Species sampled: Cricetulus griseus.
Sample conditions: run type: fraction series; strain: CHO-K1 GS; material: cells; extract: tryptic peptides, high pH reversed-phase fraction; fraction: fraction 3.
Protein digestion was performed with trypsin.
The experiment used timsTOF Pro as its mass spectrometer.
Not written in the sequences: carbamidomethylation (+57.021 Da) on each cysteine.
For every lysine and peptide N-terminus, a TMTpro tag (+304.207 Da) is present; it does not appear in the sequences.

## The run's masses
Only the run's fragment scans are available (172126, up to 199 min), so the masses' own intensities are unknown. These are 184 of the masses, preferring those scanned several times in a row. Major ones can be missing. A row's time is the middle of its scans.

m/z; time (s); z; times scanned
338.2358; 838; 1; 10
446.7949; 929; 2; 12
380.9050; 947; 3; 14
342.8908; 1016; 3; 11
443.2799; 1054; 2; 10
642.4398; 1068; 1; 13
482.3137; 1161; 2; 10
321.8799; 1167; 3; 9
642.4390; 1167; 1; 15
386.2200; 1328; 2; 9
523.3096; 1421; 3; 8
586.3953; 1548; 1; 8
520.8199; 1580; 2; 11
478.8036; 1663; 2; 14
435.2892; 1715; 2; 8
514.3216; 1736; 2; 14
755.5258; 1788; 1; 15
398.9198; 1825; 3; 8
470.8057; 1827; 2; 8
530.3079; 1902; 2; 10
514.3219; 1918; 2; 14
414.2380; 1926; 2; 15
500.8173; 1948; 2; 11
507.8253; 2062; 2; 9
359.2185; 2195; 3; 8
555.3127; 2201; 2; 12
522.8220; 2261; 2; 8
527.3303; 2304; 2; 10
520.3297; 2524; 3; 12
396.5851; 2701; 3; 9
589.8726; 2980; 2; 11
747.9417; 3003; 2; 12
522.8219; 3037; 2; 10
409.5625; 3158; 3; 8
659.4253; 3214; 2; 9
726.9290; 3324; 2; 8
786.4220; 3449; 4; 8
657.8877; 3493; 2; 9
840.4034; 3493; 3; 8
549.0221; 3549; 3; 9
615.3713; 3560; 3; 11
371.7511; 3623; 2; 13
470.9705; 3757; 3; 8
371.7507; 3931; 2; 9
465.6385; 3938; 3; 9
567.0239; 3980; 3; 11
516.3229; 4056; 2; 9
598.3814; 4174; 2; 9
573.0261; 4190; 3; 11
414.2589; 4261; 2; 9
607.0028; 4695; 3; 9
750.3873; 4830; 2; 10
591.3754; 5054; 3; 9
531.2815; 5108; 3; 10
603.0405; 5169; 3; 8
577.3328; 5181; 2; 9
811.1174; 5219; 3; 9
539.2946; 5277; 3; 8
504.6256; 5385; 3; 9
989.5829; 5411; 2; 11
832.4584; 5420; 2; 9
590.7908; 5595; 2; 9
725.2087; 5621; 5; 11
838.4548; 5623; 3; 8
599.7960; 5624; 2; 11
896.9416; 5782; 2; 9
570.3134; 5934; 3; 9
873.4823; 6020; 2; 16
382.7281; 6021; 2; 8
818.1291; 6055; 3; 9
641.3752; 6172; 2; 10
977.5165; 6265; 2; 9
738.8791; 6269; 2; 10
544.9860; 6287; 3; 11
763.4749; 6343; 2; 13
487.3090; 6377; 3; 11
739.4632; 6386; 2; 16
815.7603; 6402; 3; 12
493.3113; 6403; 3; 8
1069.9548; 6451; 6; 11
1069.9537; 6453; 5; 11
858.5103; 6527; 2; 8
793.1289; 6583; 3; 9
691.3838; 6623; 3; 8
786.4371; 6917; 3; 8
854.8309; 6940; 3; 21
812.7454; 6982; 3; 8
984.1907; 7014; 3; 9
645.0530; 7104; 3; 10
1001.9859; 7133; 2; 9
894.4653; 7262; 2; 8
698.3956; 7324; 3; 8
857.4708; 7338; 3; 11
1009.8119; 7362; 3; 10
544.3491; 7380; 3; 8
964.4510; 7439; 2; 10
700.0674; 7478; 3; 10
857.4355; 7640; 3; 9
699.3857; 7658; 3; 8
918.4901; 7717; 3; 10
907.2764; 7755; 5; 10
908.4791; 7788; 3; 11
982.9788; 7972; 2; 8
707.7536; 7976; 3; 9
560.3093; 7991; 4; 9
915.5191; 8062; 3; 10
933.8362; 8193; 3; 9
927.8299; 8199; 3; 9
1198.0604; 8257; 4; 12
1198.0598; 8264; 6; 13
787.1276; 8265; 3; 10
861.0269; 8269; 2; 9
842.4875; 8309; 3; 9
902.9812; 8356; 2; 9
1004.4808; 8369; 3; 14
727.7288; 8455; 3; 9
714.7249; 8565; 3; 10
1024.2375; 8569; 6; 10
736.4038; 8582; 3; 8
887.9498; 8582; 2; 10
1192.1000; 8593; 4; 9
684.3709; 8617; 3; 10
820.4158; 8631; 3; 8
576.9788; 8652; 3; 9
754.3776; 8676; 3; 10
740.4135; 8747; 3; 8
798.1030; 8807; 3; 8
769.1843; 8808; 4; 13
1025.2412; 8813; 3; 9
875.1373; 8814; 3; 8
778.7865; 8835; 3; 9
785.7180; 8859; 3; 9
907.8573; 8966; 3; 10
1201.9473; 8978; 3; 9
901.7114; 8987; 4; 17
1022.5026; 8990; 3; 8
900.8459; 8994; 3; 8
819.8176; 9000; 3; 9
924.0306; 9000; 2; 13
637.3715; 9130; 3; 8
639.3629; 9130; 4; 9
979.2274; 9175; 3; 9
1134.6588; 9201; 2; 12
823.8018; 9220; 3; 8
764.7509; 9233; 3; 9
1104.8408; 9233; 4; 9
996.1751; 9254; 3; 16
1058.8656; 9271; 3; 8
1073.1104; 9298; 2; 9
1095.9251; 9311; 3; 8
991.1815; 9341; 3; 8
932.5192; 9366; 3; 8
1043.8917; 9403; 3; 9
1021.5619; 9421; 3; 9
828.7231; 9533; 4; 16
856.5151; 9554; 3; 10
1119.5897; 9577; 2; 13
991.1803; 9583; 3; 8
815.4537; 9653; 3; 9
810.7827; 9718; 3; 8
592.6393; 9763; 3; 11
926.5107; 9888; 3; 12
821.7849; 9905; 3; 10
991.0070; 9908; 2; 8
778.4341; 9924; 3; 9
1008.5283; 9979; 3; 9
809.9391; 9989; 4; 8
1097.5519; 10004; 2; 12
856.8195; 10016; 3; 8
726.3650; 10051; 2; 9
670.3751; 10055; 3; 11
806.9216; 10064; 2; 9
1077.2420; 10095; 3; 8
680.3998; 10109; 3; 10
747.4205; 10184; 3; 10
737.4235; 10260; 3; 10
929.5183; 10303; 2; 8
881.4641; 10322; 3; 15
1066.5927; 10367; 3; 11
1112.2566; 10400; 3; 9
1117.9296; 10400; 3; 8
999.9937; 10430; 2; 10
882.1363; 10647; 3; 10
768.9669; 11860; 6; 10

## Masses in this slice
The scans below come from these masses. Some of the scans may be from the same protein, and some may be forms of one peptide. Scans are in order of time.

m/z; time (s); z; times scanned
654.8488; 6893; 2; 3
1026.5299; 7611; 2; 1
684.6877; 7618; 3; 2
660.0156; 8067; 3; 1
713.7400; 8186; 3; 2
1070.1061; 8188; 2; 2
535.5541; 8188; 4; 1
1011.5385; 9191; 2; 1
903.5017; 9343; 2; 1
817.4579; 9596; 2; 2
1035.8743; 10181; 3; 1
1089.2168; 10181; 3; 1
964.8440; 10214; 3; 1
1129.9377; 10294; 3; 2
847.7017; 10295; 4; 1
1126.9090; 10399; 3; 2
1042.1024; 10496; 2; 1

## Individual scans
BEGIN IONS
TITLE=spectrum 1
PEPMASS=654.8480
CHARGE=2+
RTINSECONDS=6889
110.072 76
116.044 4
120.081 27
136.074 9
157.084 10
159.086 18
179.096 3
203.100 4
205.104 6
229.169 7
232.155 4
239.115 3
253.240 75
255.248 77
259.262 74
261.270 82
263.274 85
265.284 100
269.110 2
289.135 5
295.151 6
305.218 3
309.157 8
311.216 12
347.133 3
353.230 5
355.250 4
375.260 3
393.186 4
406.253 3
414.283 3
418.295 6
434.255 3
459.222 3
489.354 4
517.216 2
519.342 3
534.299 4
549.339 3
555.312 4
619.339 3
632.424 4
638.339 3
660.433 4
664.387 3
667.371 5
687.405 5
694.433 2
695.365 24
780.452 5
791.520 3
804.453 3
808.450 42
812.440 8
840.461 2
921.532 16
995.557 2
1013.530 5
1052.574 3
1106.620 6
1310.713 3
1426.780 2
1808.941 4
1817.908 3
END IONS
Sequence: EGGFLLMHT
Chance of being right: 35%
Protein: Fatty acid synthase (Fasn, G3GXD7), if the peptide is right
Identified fragments: b1+ (434.255), b4+ (695.365), b5+ (808.450), b6+ (921.532), b7+ (1052.574), y2-H2O+ (239.115), a4+ (667.371), a5+ (780.452), imm. H (110.072), imm. F (120.081)

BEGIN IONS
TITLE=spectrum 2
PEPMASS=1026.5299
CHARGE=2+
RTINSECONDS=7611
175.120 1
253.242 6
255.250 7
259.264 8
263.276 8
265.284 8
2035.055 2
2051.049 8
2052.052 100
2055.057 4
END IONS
Sequence: TDCPTSGVVGLVNCLR
Chance of being right: 60%
Protein: Fatty acid synthase (Fasn, G3GXD7), if the peptide is right
Identified fragments: y1+ (175.120), precursor+ (2052.052)

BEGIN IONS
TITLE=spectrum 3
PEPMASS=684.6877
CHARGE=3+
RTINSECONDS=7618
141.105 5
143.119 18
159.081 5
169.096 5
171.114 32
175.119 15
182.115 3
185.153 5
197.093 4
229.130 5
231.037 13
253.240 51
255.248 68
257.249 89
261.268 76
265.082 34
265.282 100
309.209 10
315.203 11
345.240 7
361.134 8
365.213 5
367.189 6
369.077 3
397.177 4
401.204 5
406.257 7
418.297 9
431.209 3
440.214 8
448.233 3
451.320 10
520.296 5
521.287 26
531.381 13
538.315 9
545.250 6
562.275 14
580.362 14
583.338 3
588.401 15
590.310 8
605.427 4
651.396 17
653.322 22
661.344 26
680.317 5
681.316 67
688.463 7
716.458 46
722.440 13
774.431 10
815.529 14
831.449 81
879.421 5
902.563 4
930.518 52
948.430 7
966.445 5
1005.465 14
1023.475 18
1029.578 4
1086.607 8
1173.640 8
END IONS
Sequence: TDCPTSGVVGLVNCLR
Chance of being right: 99%
Protein: Fatty acid synthase (Fasn, G3GXD7)
Identified fragments: y1+ (175.119), y3+ (448.233), y4+ (562.275), y5+ (661.344), y6+ (774.431), y7+ (831.449), y8+ (930.518), y9+ (1029.578), y10+ (1086.607), y11+ (1173.640), b1+ (406.257), b2+ (521.287), b3+ (681.316), b5+ (879.421), b6+ (966.445), b7+ (1023.475), y3-NH3+ (431.209), y4-NH3+ (545.250), b6-H2O+ (948.430), b7-H2O+ (1005.465), a3+ (653.322)

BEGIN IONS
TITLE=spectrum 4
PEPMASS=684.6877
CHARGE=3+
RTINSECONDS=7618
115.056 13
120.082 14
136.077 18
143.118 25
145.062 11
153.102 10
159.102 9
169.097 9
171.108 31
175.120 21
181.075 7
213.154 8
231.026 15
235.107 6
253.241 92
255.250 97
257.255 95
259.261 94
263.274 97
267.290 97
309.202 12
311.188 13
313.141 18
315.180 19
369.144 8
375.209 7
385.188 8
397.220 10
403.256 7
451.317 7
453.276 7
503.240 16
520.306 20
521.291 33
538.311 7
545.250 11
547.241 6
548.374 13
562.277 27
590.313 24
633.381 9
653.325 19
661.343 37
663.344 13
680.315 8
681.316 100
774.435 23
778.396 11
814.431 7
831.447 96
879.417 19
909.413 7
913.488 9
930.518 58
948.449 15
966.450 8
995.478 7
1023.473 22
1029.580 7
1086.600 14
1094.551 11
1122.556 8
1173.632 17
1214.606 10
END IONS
Same precursor as scan 3 and at about the same time. Recurring here: scan 3's y4+, y5+, y6+, y7+, y8+, y9+, y10+ and y11+.
Sequence: TDCPTSGVVGLVNCLR
Chance of being right: 99%
Protein: Fatty acid synthase (Fasn, G3GXD7)
Identified fragments: y1+ (175.120), y4+ (562.277), y5+ (661.343), y6+ (774.435), y7+ (831.447), y8+ (930.518), y9+ (1029.580), y10+ (1086.600), y11+ (1173.632), b2+ (521.291), b3+ (681.316), b5+ (879.417), b6+ (966.450), b7+ (1023.473), b8+ (1122.556), y4-NH3+ (545.250), y7-NH3+ (814.431), y8-NH3+ (913.488), b6-H2O+ (948.449), a3+ (653.325), a7+ (995.478), a8+ (1094.551)

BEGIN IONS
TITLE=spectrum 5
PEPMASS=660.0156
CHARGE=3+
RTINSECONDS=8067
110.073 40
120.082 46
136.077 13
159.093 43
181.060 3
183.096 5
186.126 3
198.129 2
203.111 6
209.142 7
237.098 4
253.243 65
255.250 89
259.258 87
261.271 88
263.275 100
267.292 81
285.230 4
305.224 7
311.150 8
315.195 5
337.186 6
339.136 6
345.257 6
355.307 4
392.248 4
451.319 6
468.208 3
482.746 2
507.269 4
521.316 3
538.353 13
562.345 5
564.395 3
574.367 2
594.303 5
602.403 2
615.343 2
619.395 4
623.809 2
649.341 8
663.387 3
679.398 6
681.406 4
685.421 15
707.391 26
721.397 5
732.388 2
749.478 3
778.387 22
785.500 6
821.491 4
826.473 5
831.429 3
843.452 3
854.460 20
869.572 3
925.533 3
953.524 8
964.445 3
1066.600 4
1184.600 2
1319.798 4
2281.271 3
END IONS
Sequence: SQEEWESLFSK
Chance of being right: 65%
Protein: Fatty acid synthase (Fasn, G3GXD7), if the peptide is right
Identified fragments: y1+ (451.319), y2+ (538.353), y3+ (685.421), b1+ (392.248), b3+ (649.341), b4+ (778.387), y2-NH3+ (521.316), imm. F (120.082), imm. W (159.093)

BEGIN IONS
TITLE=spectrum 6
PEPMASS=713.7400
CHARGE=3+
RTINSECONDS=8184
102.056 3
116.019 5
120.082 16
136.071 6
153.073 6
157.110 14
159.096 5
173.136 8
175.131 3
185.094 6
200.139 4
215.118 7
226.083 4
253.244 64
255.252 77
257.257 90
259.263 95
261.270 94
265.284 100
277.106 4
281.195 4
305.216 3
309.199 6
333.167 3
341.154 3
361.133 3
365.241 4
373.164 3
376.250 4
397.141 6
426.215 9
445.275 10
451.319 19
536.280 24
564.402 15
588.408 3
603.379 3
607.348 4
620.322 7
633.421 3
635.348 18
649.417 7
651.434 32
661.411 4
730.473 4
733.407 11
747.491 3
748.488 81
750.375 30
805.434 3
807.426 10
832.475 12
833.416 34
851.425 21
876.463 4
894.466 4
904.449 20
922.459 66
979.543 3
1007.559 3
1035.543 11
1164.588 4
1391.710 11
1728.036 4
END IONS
Sequence: ACVDTALENLPSLK
Chance of being right: 99%
Protein: Fatty acid synthase (Fasn, G3GXD7)
Identified fragments: y1+ (451.319), y2+ (564.402), y3+ (651.434), y4+ (748.488), b1+ (376.250), b2+ (536.280), b3+ (635.348), b4+ (750.375), b5+ (851.425), b6+ (922.459), b7+ (1035.543), b8+ (1164.588), b10+ (1391.710), y3-H2O+ (633.421), y4-H2O+ (730.473), b5-H2O+ (833.416), b6-H2O+ (904.449), a3+ (607.348), a6+ (894.466), imm. E (102.056), tag ion (305.216)

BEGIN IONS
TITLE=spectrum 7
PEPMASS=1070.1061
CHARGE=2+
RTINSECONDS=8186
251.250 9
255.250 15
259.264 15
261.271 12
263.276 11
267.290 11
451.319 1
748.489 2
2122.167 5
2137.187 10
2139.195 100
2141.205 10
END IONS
Sequence: ACVDTALENLPSLK
Chance of being right: 60%
Protein: Fatty acid synthase (Fasn, G3GXD7), if the peptide is right
Identified fragments: y1+ (451.319), y4+ (748.489), precursor+ (2139.195)

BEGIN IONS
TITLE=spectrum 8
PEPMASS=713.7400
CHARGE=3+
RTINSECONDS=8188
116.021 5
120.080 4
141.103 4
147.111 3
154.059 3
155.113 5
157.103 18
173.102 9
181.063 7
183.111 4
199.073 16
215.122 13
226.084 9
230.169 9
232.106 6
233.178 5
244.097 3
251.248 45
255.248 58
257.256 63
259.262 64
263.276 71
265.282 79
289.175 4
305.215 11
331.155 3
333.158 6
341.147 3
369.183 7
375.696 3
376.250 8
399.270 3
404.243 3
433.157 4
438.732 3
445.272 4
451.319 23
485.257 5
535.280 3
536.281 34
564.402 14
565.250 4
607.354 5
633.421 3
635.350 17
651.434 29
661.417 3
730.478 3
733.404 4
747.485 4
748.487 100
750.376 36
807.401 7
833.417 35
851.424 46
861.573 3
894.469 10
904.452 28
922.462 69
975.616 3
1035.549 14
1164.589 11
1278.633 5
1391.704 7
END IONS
The same precursor as scan 6 and at about the same time. Recurring here: scan 6's b6+, b7+, b8+, b10+, y1+, y2+, y3+ and y4+.
Sequence: ACVDTALENLPSLK
Chance of being right: 99%
Protein: Fatty acid synthase (Fasn, G3GXD7)
Identified fragments: y1+ (451.319), y2+ (564.402), y3+ (651.434), y4+ (748.487), y5+ (861.573), y6+ (975.616), b1+ (376.250), b2+ (536.281), b3+ (635.350), b4+ (750.376), b5+ (851.424), b6+ (922.462), b7+ (1035.549), b8+ (1164.589), b9+ (1278.633), b10+ (1391.704), y3-H2O+ (633.421), y4-H2O+ (730.478), b5-H2O+ (833.417), b6-H2O+ (904.452), a3+ (607.354), a6+ (894.469), tag ion (305.215)

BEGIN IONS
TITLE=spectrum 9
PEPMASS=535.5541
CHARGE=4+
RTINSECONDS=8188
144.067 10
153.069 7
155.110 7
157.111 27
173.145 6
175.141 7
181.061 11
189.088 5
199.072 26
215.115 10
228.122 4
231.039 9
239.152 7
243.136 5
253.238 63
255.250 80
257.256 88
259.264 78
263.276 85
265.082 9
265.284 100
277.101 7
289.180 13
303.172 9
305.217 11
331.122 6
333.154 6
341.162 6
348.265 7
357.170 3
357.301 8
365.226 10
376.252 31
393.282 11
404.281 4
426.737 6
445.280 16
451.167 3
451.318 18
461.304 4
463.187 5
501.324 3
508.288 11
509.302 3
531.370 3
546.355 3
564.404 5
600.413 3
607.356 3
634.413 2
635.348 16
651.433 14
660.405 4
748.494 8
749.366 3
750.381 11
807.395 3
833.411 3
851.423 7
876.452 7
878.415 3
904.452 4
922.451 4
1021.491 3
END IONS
The same neutral mass as scan 6, at another charge and at about the same time. Shared peaks include that scan's b3+, b4+, b5+, b6+, y1+, y2+, y3+ and y4+.
Sequence: ACVDTALENLPSLK
Chance of being right: 90%
Protein: Fatty acid synthase (Fasn, G3GXD7)
Identified fragments: y1+ (451.318), y2+ (564.404), y3+ (651.433), y4+ (748.494), b1+ (376.252), b3+ (635.348), b4+ (750.381), b5+ (851.423), b6+ (922.451), y3-NH3+ (634.413), b5-H2O+ (833.411), b6-H2O+ (904.452), a2+ (508.288), a3+ (607.356)

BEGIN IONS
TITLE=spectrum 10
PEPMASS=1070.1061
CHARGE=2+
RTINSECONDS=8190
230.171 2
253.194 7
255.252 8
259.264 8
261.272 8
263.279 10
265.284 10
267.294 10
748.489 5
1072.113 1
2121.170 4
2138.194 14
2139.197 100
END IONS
Sequence: ACVDTALENLPSLK
Chance of being right: 60%
Protein: Fatty acid synthase (Fasn, G3GXD7), if the peptide is right
Identified fragments: y4+ (748.489), precursor+ (2139.197)

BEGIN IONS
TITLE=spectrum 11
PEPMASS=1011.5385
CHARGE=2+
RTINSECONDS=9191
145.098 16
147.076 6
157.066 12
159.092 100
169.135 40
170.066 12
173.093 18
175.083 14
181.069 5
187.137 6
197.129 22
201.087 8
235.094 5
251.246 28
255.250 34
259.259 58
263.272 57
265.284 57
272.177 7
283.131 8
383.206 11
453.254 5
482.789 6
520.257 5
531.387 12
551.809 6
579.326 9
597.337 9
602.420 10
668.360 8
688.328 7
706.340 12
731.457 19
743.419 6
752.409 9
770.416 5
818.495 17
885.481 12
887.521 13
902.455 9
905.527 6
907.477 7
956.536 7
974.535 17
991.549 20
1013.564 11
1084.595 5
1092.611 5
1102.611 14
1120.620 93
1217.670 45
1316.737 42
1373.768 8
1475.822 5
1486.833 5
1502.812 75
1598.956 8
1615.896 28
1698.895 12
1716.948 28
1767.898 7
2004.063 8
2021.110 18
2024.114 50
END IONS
Sequence: ILAESSSQPVWLTATD
Chance of being right: 99%
Protein: Fatty acid synthase (Fasn, G3GXD7)
Identified fragments: y2+ (235.094), y5+ (520.257), y6+ (706.340), y8+ (902.455), b2+ (531.387), b3+ (602.420), b4+ (731.457), b5+ (818.495), b6+ (905.527), b8+ (1120.620), b9+ (1217.670), b10+ (1316.737), b11+ (1502.812), b12+ (1615.896), b13+ (1716.948), y6-H2O+ (688.328), b6-H2O+ (887.521), b7-H2O+ (974.535), b8-H2O+ (1102.611), internal TA-CO (145.098), internal PV-CO (169.135), internal TA (173.093), internal PV (197.129), internal AE (201.087), internal PVW (383.206), internal PVWLT (597.337), imm. W (159.092)

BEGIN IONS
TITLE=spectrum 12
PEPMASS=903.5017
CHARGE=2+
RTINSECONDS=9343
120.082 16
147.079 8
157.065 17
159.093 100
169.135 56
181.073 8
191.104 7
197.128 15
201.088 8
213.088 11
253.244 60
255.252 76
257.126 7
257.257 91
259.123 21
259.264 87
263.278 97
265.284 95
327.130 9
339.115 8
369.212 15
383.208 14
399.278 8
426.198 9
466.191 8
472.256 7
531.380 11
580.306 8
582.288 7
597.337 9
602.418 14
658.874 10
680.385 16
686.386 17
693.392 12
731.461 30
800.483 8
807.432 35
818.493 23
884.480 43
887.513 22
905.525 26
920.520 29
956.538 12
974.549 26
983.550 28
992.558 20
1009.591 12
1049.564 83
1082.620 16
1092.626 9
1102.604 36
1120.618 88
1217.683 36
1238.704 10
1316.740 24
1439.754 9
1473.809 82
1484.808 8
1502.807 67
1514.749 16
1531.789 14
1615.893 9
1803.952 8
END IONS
Relative to scan 11, this peptide measures about 216.07 Da lighter. Recurring here: that scan's b4+, b5+, b6+, b8+, b9+, b10+, b11+ and b12+. Moved by the same mass: scan 11's y8+ to 686.386 (y6+ here).
Sequence: ILAESSSQPVWLTA
Chance of being right: 99%
Protein: Fatty acid synthase (Fasn, G3GXD7)
Identified fragments: y2+ (191.104), y6+ (686.386), b2+ (531.380), b3+ (602.418), b4+ (731.461), b5+ (818.493), b6+ (905.525), b7+ (992.558), b8+ (1120.618), b9+ (1217.683), b10+ (1316.740), b11+ (1502.807), b12+ (1615.893), y4-H2O+ (472.256), b5-H2O+ (800.483), b6-H2O+ (887.513), b7-H2O+ (974.549), b8-H2O+ (1102.604), b11-H2O+ (1484.808), a8+ (1092.626), internal PVW (383.208), internal PVWLT (597.337), imm. W (159.093)

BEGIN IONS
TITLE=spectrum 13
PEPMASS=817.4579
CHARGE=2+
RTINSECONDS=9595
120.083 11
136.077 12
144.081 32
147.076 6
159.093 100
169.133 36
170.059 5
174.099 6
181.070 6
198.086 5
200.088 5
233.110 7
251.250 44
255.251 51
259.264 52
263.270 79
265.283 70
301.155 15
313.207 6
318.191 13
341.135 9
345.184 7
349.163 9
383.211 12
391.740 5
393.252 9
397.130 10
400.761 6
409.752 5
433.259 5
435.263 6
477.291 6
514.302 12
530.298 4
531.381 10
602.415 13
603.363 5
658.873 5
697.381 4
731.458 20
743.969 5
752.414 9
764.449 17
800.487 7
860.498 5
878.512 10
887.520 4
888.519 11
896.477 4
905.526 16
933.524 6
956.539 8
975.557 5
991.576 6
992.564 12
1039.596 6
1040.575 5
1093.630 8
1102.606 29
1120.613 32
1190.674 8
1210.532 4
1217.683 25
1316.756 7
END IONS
Relative to scan 12, the neutral mass is about 172.09 Da lighter. Recurring here: that scan's b2+, b3+, b4+, b6+, b7+, b8+, b9+ and b10+. Shifted by that mass: that scan's y6+ to 514.302 (y4+ here).
Sequence: ILAESSSQPVWL
Chance of being right: 99%
Protein: Fatty acid synthase (Fasn, G3GXD7)
Identified fragments: y4+ (514.302), b2+ (531.381), b3+ (602.415), b4+ (731.458), b6+ (905.526), b7+ (992.564), b8+ (1120.613), b9+ (1217.683), b10+ (1316.756), b5-H2O+ (800.487), b6-H2O+ (887.520), b8-H2O+ (1102.606), imm. W (159.093)

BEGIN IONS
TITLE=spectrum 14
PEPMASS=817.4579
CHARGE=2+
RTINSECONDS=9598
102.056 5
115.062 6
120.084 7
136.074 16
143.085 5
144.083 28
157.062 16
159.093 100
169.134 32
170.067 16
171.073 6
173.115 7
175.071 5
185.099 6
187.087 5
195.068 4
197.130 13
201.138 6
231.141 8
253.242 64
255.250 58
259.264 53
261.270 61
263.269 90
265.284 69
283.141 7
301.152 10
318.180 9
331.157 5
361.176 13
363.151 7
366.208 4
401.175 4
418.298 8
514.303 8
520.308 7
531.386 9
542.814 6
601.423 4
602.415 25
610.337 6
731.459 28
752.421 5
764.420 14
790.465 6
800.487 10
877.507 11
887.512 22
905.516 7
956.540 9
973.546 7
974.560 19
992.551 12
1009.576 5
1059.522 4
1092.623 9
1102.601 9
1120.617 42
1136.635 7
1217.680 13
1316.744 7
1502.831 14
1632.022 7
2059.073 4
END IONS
Same precursor as scan 13 and at about the same time. The peaks in common include that scan's b3+, b4+, b6+, b7+, b8+, b9+, b10+ and y4+.
Sequence: ILAESSSQPVWL
Chance of being right: 99%
Protein: Fatty acid synthase (Fasn, G3GXD7)
Identified fragments: y2+ (318.180), y4+ (514.303), b1+ (418.298), b2+ (531.386), b3+ (602.415), b4+ (731.459), b6+ (905.516), b7+ (992.551), b8+ (1120.617), b9+ (1217.680), b10+ (1316.744), b11+ (1502.831), b5-H2O+ (800.487), b6-H2O+ (887.512), b7-H2O+ (974.560), b8-H2O+ (1102.601), a8+ (1092.623), imm. E (102.056), imm. W (159.093)

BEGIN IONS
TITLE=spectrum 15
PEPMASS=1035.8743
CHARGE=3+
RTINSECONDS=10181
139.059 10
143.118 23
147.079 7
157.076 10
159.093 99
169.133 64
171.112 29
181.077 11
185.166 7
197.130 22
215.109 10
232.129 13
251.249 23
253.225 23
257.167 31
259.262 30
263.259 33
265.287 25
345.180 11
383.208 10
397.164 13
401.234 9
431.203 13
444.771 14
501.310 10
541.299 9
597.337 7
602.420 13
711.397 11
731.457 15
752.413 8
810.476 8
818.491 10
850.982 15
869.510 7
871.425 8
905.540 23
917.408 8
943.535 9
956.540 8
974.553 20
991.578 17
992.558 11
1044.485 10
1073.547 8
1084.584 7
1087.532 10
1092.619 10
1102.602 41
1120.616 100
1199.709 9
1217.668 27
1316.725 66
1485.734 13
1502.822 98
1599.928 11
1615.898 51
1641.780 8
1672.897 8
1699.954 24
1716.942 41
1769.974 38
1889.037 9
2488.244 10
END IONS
Compared with scan 11, this peptide measures about 1083.54 Da heavier. The peaks in common include scan 11's b5+, b6+, b8+, b9+, b10+, b11+, b12+ and b13+.
Sequence: ILAESSSQPVWLTATDCPTSGVVGLVN
Chance of being right: 99%
Protein: Fatty acid synthase (Fasn, G3GXD7)
Identified fragments: y2+ (232.129), y5+ (501.310), b3+ (602.420), b4+ (731.457), b5+ (818.491), b6+ (905.540), b7+ (992.558), b8+ (1120.616), b9+ (1217.668), b10+ (1316.725), b11+ (1502.822), b12+ (1615.898), b13+ (1716.942), b15+ (1889.037), b7-H2O+ (974.553), b8-H2O+ (1102.602), b14-H2O+ (1769.974), b21-H2O+ (2488.244), a8+ (1092.619), internal GL-CO (143.118), internal PV-CO (169.133), internal GL (171.112), internal PV (197.130), internal PVW (383.208), internal PTSGVV (541.299), internal PVWLT (597.337), imm. W (159.093)

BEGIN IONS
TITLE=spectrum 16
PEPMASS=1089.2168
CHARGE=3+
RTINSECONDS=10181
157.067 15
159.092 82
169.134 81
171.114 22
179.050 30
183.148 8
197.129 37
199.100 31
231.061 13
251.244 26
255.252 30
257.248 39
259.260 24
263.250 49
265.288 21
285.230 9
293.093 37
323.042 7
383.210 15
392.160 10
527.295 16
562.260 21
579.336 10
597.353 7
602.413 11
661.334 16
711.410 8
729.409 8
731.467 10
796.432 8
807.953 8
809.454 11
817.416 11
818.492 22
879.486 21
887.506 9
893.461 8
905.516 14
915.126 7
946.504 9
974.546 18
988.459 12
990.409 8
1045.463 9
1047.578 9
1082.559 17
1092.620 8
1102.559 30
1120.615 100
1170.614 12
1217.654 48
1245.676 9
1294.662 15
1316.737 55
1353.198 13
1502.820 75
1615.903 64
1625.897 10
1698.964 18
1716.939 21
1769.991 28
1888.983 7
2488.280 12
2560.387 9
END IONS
Against scan 15, the neutral mass is about 160.03 Da heavier. Shared peaks include that scan's b4+, b5+, b8+, b9+, b10+, b11+, b12+ and b13+. Shifted by that mass: scan 15's y2+ to 392.160 (y3+ here), y5+ to 661.334 (y6+ here).
Sequence: ILAESSSQPVWLTATDCPTSGVVGLVNC
Chance of being right: 99%
Protein: Fatty acid synthase (Fasn, G3GXD7)
Identified fragments: y1+ (179.050), y2+ (293.093), y3+ (392.160), y5+ (562.260), y6+ (661.334), y8+ (817.416), y11+ (1102.559), b3+ (602.413), b4+ (731.467), b5+ (818.492), b6+ (905.516), b8+ (1120.615), b9+ (1217.654), b10+ (1316.737), b11+ (1502.820), b12+ (1615.903), b13+ (1716.939), y10-NH3+ (988.459), b6-H2O+ (887.506), b7-H2O+ (974.546), b13-H2O+ (1698.964), b14-H2O+ (1769.991), b21-H2O+ (2488.280), a8+ (1092.620), internal PV-CO (169.134), internal GL (171.114), internal PV (197.129), internal PVW (383.210), imm. W (159.092)

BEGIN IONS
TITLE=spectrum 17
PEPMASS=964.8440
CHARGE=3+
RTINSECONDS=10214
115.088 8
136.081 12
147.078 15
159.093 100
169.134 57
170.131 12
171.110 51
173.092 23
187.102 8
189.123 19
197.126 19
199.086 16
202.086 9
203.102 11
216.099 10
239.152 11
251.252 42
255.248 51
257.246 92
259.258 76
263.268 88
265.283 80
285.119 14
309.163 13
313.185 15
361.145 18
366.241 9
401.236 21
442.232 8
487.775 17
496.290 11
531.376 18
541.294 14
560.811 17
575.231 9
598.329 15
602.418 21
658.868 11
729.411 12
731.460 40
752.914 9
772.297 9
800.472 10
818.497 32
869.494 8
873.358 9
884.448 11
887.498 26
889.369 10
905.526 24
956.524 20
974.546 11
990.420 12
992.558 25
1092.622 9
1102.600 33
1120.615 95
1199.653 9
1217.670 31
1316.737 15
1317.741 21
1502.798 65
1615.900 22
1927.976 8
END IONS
Compared with scan 15, the neutral mass is about 213.09 Da lighter. Shared peaks include that scan's b4+, b5+, b6+, b7+, b8+, b9+, b10+ and b12+.
Sequence: ILAESSSQPVWLTATDCPTSGVVGL
Chance of being right: 90%
Protein: Fatty acid synthase (Fasn, G3GXD7)
Identified fragments: y2+ (189.123), y8+ (729.411), b2+ (531.376), b3+ (602.418), b4+ (731.460), b5+ (818.497), b6+ (905.526), b7+ (992.558), b8+ (1120.615), b9+ (1217.670), b10+ (1316.737), b12+ (1615.900), b7-H2O+ (974.546), b8-H2O+ (1102.600), b9-H2O+ (1199.653), a8+ (1092.622), internal GVVG (313.185), internal PTSGV (442.232), internal PVWL (496.290), internal PTSGVV (541.294), imm. W (159.093), b10+ 13C (1317.741)

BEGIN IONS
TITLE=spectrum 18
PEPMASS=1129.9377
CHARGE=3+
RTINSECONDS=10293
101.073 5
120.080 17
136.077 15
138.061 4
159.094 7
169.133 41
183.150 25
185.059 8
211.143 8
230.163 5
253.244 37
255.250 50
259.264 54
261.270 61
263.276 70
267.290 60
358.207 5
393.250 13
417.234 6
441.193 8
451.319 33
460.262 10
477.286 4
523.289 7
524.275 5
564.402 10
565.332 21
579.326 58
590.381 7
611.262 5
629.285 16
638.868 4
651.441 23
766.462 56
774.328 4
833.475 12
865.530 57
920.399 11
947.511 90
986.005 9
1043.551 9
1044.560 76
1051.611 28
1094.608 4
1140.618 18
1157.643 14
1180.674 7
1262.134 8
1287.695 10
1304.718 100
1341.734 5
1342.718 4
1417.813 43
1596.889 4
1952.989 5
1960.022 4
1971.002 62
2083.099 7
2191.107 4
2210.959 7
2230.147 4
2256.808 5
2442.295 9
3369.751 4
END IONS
Sequence: ATLQDNPLFLPVEDTSYQWVDSLK
Chance of being right: 99%
Protein: Fatty acid synthase (Fasn, G3GXD7)
Identified fragments: y1+ (451.319), y2+ (564.402), y3+ (651.441), y4+ (766.462), y5+ (865.530), y6+ (1051.611), y8+ (1342.718), y14+ (1971.002), y14++ (986.005), b3+ (590.381), b5+ (833.475), b6+ (947.511), b7+ (1044.560), b8+ (1157.643), b9+ (1304.718), b10+ (1417.813), y14-H2O+ (1952.989), b8-NH3+ (1140.618), b9-NH3+ (1287.695), b12-NH3+ (1596.889), b17-H2O+ (2191.107), internal PL-CO (183.150), internal PL (211.143), imm. F (120.080), imm. Y (136.077), imm. W (159.094)

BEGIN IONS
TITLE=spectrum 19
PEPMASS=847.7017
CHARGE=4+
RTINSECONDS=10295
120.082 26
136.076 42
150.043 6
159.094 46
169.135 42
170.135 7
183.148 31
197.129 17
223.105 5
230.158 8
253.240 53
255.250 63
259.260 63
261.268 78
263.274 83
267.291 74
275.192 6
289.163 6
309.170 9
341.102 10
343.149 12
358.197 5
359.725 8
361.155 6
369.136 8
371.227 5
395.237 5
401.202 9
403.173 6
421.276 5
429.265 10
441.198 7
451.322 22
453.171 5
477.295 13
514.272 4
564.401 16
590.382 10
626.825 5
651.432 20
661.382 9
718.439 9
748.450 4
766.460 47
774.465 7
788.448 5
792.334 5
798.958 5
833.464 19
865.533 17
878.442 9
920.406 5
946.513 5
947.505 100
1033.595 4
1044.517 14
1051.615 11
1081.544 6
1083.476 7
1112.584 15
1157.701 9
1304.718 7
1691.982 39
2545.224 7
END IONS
Same neutral mass as scan 18, in a different charge state and at about the same time. The peaks in common include that scan's b6+, b9+, y1+, y2+, y3+, y4+, y5+ and y6+.
Sequence: ATLQDNPLFLPVEDTSYQWVDSLK
Chance of being right: 99%
Protein: Fatty acid synthase (Fasn, G3GXD7)
Identified fragments: y1+ (451.322), y2+ (564.401), y3+ (651.432), y4+ (766.460), y5+ (865.533), y6+ (1051.615), b2+ (477.295), b3+ (590.382), b4+ (718.439), b5+ (833.464), b6+ (947.505), b9+ (1304.718), y4-H2O+ (748.450), y6-H2O+ (1033.595), internal PVED (441.198), imm. F (120.082), imm. Y (136.076), imm. W (159.094)

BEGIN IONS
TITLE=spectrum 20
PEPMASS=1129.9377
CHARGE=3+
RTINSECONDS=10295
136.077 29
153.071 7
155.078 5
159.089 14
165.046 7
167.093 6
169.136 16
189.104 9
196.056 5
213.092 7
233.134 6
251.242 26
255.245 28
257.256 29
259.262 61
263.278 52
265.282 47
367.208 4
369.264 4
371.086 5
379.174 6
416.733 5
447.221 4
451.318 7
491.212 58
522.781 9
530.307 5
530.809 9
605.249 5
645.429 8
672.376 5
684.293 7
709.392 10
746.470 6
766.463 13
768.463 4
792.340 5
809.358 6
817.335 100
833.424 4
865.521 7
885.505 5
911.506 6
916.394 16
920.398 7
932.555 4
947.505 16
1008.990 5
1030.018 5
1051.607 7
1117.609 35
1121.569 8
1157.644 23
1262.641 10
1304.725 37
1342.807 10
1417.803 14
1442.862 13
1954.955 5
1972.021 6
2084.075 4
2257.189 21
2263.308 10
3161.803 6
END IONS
The same precursor as scan 18 and at about the same time. The peaks in common include scan 18's b6+, b8+, b9+, b10+, y1+, y4+, y5+ and y6+.
Sequence: ATLQDNPLFLPVEDTSYQWVDSLK
Chance of being right: 90%
Protein: Fatty acid synthase (Fasn, G3GXD7)
Identified fragments: y1+ (451.318), y4+ (766.463), y5+ (865.521), y6+ (1051.607), y15+ (2084.075), b6+ (947.505), b8+ (1157.644), b9+ (1304.725), b10+ (1417.803), imm. Y (136.077), imm. W (159.089)

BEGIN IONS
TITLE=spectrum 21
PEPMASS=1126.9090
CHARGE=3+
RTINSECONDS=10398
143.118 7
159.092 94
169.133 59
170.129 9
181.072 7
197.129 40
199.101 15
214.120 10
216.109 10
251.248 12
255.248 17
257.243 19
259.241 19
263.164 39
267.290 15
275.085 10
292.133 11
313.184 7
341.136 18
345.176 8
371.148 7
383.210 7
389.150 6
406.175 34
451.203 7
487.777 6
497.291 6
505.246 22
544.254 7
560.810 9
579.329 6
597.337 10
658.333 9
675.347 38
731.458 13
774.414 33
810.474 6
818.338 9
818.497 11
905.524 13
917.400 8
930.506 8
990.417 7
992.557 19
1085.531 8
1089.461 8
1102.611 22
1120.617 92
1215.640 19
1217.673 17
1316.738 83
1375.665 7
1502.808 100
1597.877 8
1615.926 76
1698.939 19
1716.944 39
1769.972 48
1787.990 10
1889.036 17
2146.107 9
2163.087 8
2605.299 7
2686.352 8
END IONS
Compared with scan 16, this peptide measures about 113.08 Da heavier. The peaks in common include that scan's b5+, b6+, b8+, b9+, b10+, b11+, b12+ and b13+. Moved by the same mass: scan 16's y1+ to 292.133 (y2+ here), y2+ to 406.175 (y3+ here), y3+ to 505.246 (y4+ here), y5+ to 675.347 (y6+ here), y6+ to 774.414 (y7+ here).
Sequence: ILAESSSQPVWLTATDCPTSGVVGLVNCL
Chance of being right: 99%
Protein: Fatty acid synthase (Fasn, G3GXD7)
Identified fragments: y2+ (292.133), y3+ (406.175), y4+ (505.246), y6+ (675.347), y7+ (774.414), y9+ (930.506), y12+ (1215.640), y13+ (1375.665), b4+ (731.458), b5+ (818.497), b6+ (905.524), b7+ (992.557), b8+ (1120.617), b9+ (1217.673), b10+ (1316.738), b11+ (1502.808), b12+ (1615.926), b13+ (1716.944), b14+ (1787.990), b15+ (1889.036), b22+ (2605.299), y3-NH3+ (389.150), y6-NH3+ (658.333), b8-H2O+ (1102.611), b12-H2O+ (1597.877), b13-H2O+ (1698.939), b14-H2O+ (1769.972), b17-H2O+ (2146.107), b23-H2O+ (2686.352), internal PV-CO (169.133), internal PV (197.129), internal VN (214.120), internal GVVG (313.184), internal TSGV (345.176), internal PVW (383.210), internal PVWLT (597.337), imm. W (159.092)

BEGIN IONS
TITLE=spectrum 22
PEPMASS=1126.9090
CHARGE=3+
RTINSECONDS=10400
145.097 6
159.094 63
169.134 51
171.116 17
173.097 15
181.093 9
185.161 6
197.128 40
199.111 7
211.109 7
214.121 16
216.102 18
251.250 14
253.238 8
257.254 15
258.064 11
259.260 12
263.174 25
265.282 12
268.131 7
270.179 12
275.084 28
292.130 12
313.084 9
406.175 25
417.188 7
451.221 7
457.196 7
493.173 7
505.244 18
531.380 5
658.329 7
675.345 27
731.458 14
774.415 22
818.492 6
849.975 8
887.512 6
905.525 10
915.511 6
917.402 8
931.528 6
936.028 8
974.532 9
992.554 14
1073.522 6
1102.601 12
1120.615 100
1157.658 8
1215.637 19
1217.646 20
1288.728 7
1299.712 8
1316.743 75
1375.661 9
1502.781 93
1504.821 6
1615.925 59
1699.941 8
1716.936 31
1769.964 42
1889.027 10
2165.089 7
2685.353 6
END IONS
The same precursor as scan 21 and at about the same time. The peaks in common include scan 21's b15+, y2+, y3+, y4+, y6+, y7+, y12+ and y13+.
Sequence: ILAESSSQPVWLTATDCPTSGVVGLVNCL
Chance of being right: 99%
Protein: Fatty acid synthase (Fasn, G3GXD7)
Identified fragments: y2+ (292.130), y3+ (406.175), y4+ (505.244), y6+ (675.345), y7+ (774.415), y12+ (1215.637), y13+ (1375.661), b2+ (531.380), b4+ (731.458), b5+ (818.492), b6+ (905.525), b7+ (992.554), b8+ (1120.615), b10+ (1316.743), b13+ (1716.936), b15+ (1889.027), y6-NH3+ (658.329), b6-H2O+ (887.512), b7-H2O+ (974.532), b8-H2O+ (1102.601), b10-NH3+ (1299.712), b13-NH3+ (1699.941), b14-H2O+ (1769.964), internal PV-CO (169.134), internal PV (197.128), internal VGL (270.179), imm. W (159.094)

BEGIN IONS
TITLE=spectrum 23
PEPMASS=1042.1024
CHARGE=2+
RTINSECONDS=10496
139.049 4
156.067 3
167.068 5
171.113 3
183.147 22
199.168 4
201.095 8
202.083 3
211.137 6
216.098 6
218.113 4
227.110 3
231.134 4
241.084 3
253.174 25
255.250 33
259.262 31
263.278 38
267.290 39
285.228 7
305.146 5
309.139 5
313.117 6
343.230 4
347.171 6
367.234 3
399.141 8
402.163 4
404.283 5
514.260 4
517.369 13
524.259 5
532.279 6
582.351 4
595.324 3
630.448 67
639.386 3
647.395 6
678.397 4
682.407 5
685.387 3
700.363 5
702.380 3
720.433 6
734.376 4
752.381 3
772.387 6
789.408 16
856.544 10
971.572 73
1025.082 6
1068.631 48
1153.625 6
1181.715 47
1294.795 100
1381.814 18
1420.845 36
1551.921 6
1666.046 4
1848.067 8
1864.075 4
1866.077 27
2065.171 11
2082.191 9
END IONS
Sequence: VLLPEDPLISGLLNSQA
Chance of being right: 99%
Protein: Fatty acid synthase (Fasn, G3GXD7)
Identified fragments: y2+ (218.113), y3+ (305.146), y5+ (532.279), y7+ (702.380), y8+ (789.408), b1+ (404.283), b2+ (517.369), b3+ (630.448), b5+ (856.544), b6+ (971.572), b7+ (1068.631), b8+ (1181.715), b9+ (1294.795), b10+ (1381.814), b12+ (1551.921), b15+ (1866.077), y4-NH3+ (402.163), y5-H2O+ (514.260), y8-NH3+ (772.387), b11-H2O+ (1420.845), b15-H2O+ (1848.067), internal GL (171.113), internal NS (202.083), internal SQ (216.098)

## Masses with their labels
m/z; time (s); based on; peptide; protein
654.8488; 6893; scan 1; EGGFLLMHT (only a guess); Fasn, if the peptide is right
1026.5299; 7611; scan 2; TDCPTSGVVGLVNCLR (uncertain); Fasn, if the peptide is right
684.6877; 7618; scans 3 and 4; TDCPTSGVVGLVNCLR; Fasn
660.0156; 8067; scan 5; SQEEWESLFSK (uncertain); Fasn, if the peptide is right
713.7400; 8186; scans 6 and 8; ACVDTALENLPSLK; Fasn
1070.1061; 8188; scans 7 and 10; ACVDTALENLPSLK (uncertain); Fasn, if the peptide is right
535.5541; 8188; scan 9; ACVDTALENLPSLK; Fasn
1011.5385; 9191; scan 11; ILAESSSQPVWLTATD; Fasn
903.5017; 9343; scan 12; ILAESSSQPVWLTA; Fasn
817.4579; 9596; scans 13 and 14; ILAESSSQPVWL; Fasn
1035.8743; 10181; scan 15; ILAESSSQPVWLTATDCPTSGVVGLVN; Fasn
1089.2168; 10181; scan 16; ILAESSSQPVWLTATDCPTSGVVGLVNC; Fasn
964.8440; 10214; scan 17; ILAESSSQPVWLTATDCPTSGVVGL; Fasn
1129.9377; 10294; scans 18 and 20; ATLQDNPLFLPVEDTSYQWVDSLK; Fasn
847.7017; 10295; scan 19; ATLQDNPLFLPVEDTSYQWVDSLK; Fasn
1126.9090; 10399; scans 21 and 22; ILAESSSQPVWLTATDCPTSGVVGLVNCL; Fasn
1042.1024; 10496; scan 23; VLLPEDPLISGLLNSQA; Fasn

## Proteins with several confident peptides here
- Scans 3, 4, 6, 8, 9, 11, 12, 13, 14, 15, 16, 17, 18, 19, 20, 21, 22 and 23: 11 peptides of Fatty acid synthase (Fasn, G3GXD7). These scans cover residues 1202-1218, 1221-1234, 1399-1422 and 1424-1453 of its 2503 residues. Scans 1, 2, 5, 7 and 10 may belong here too.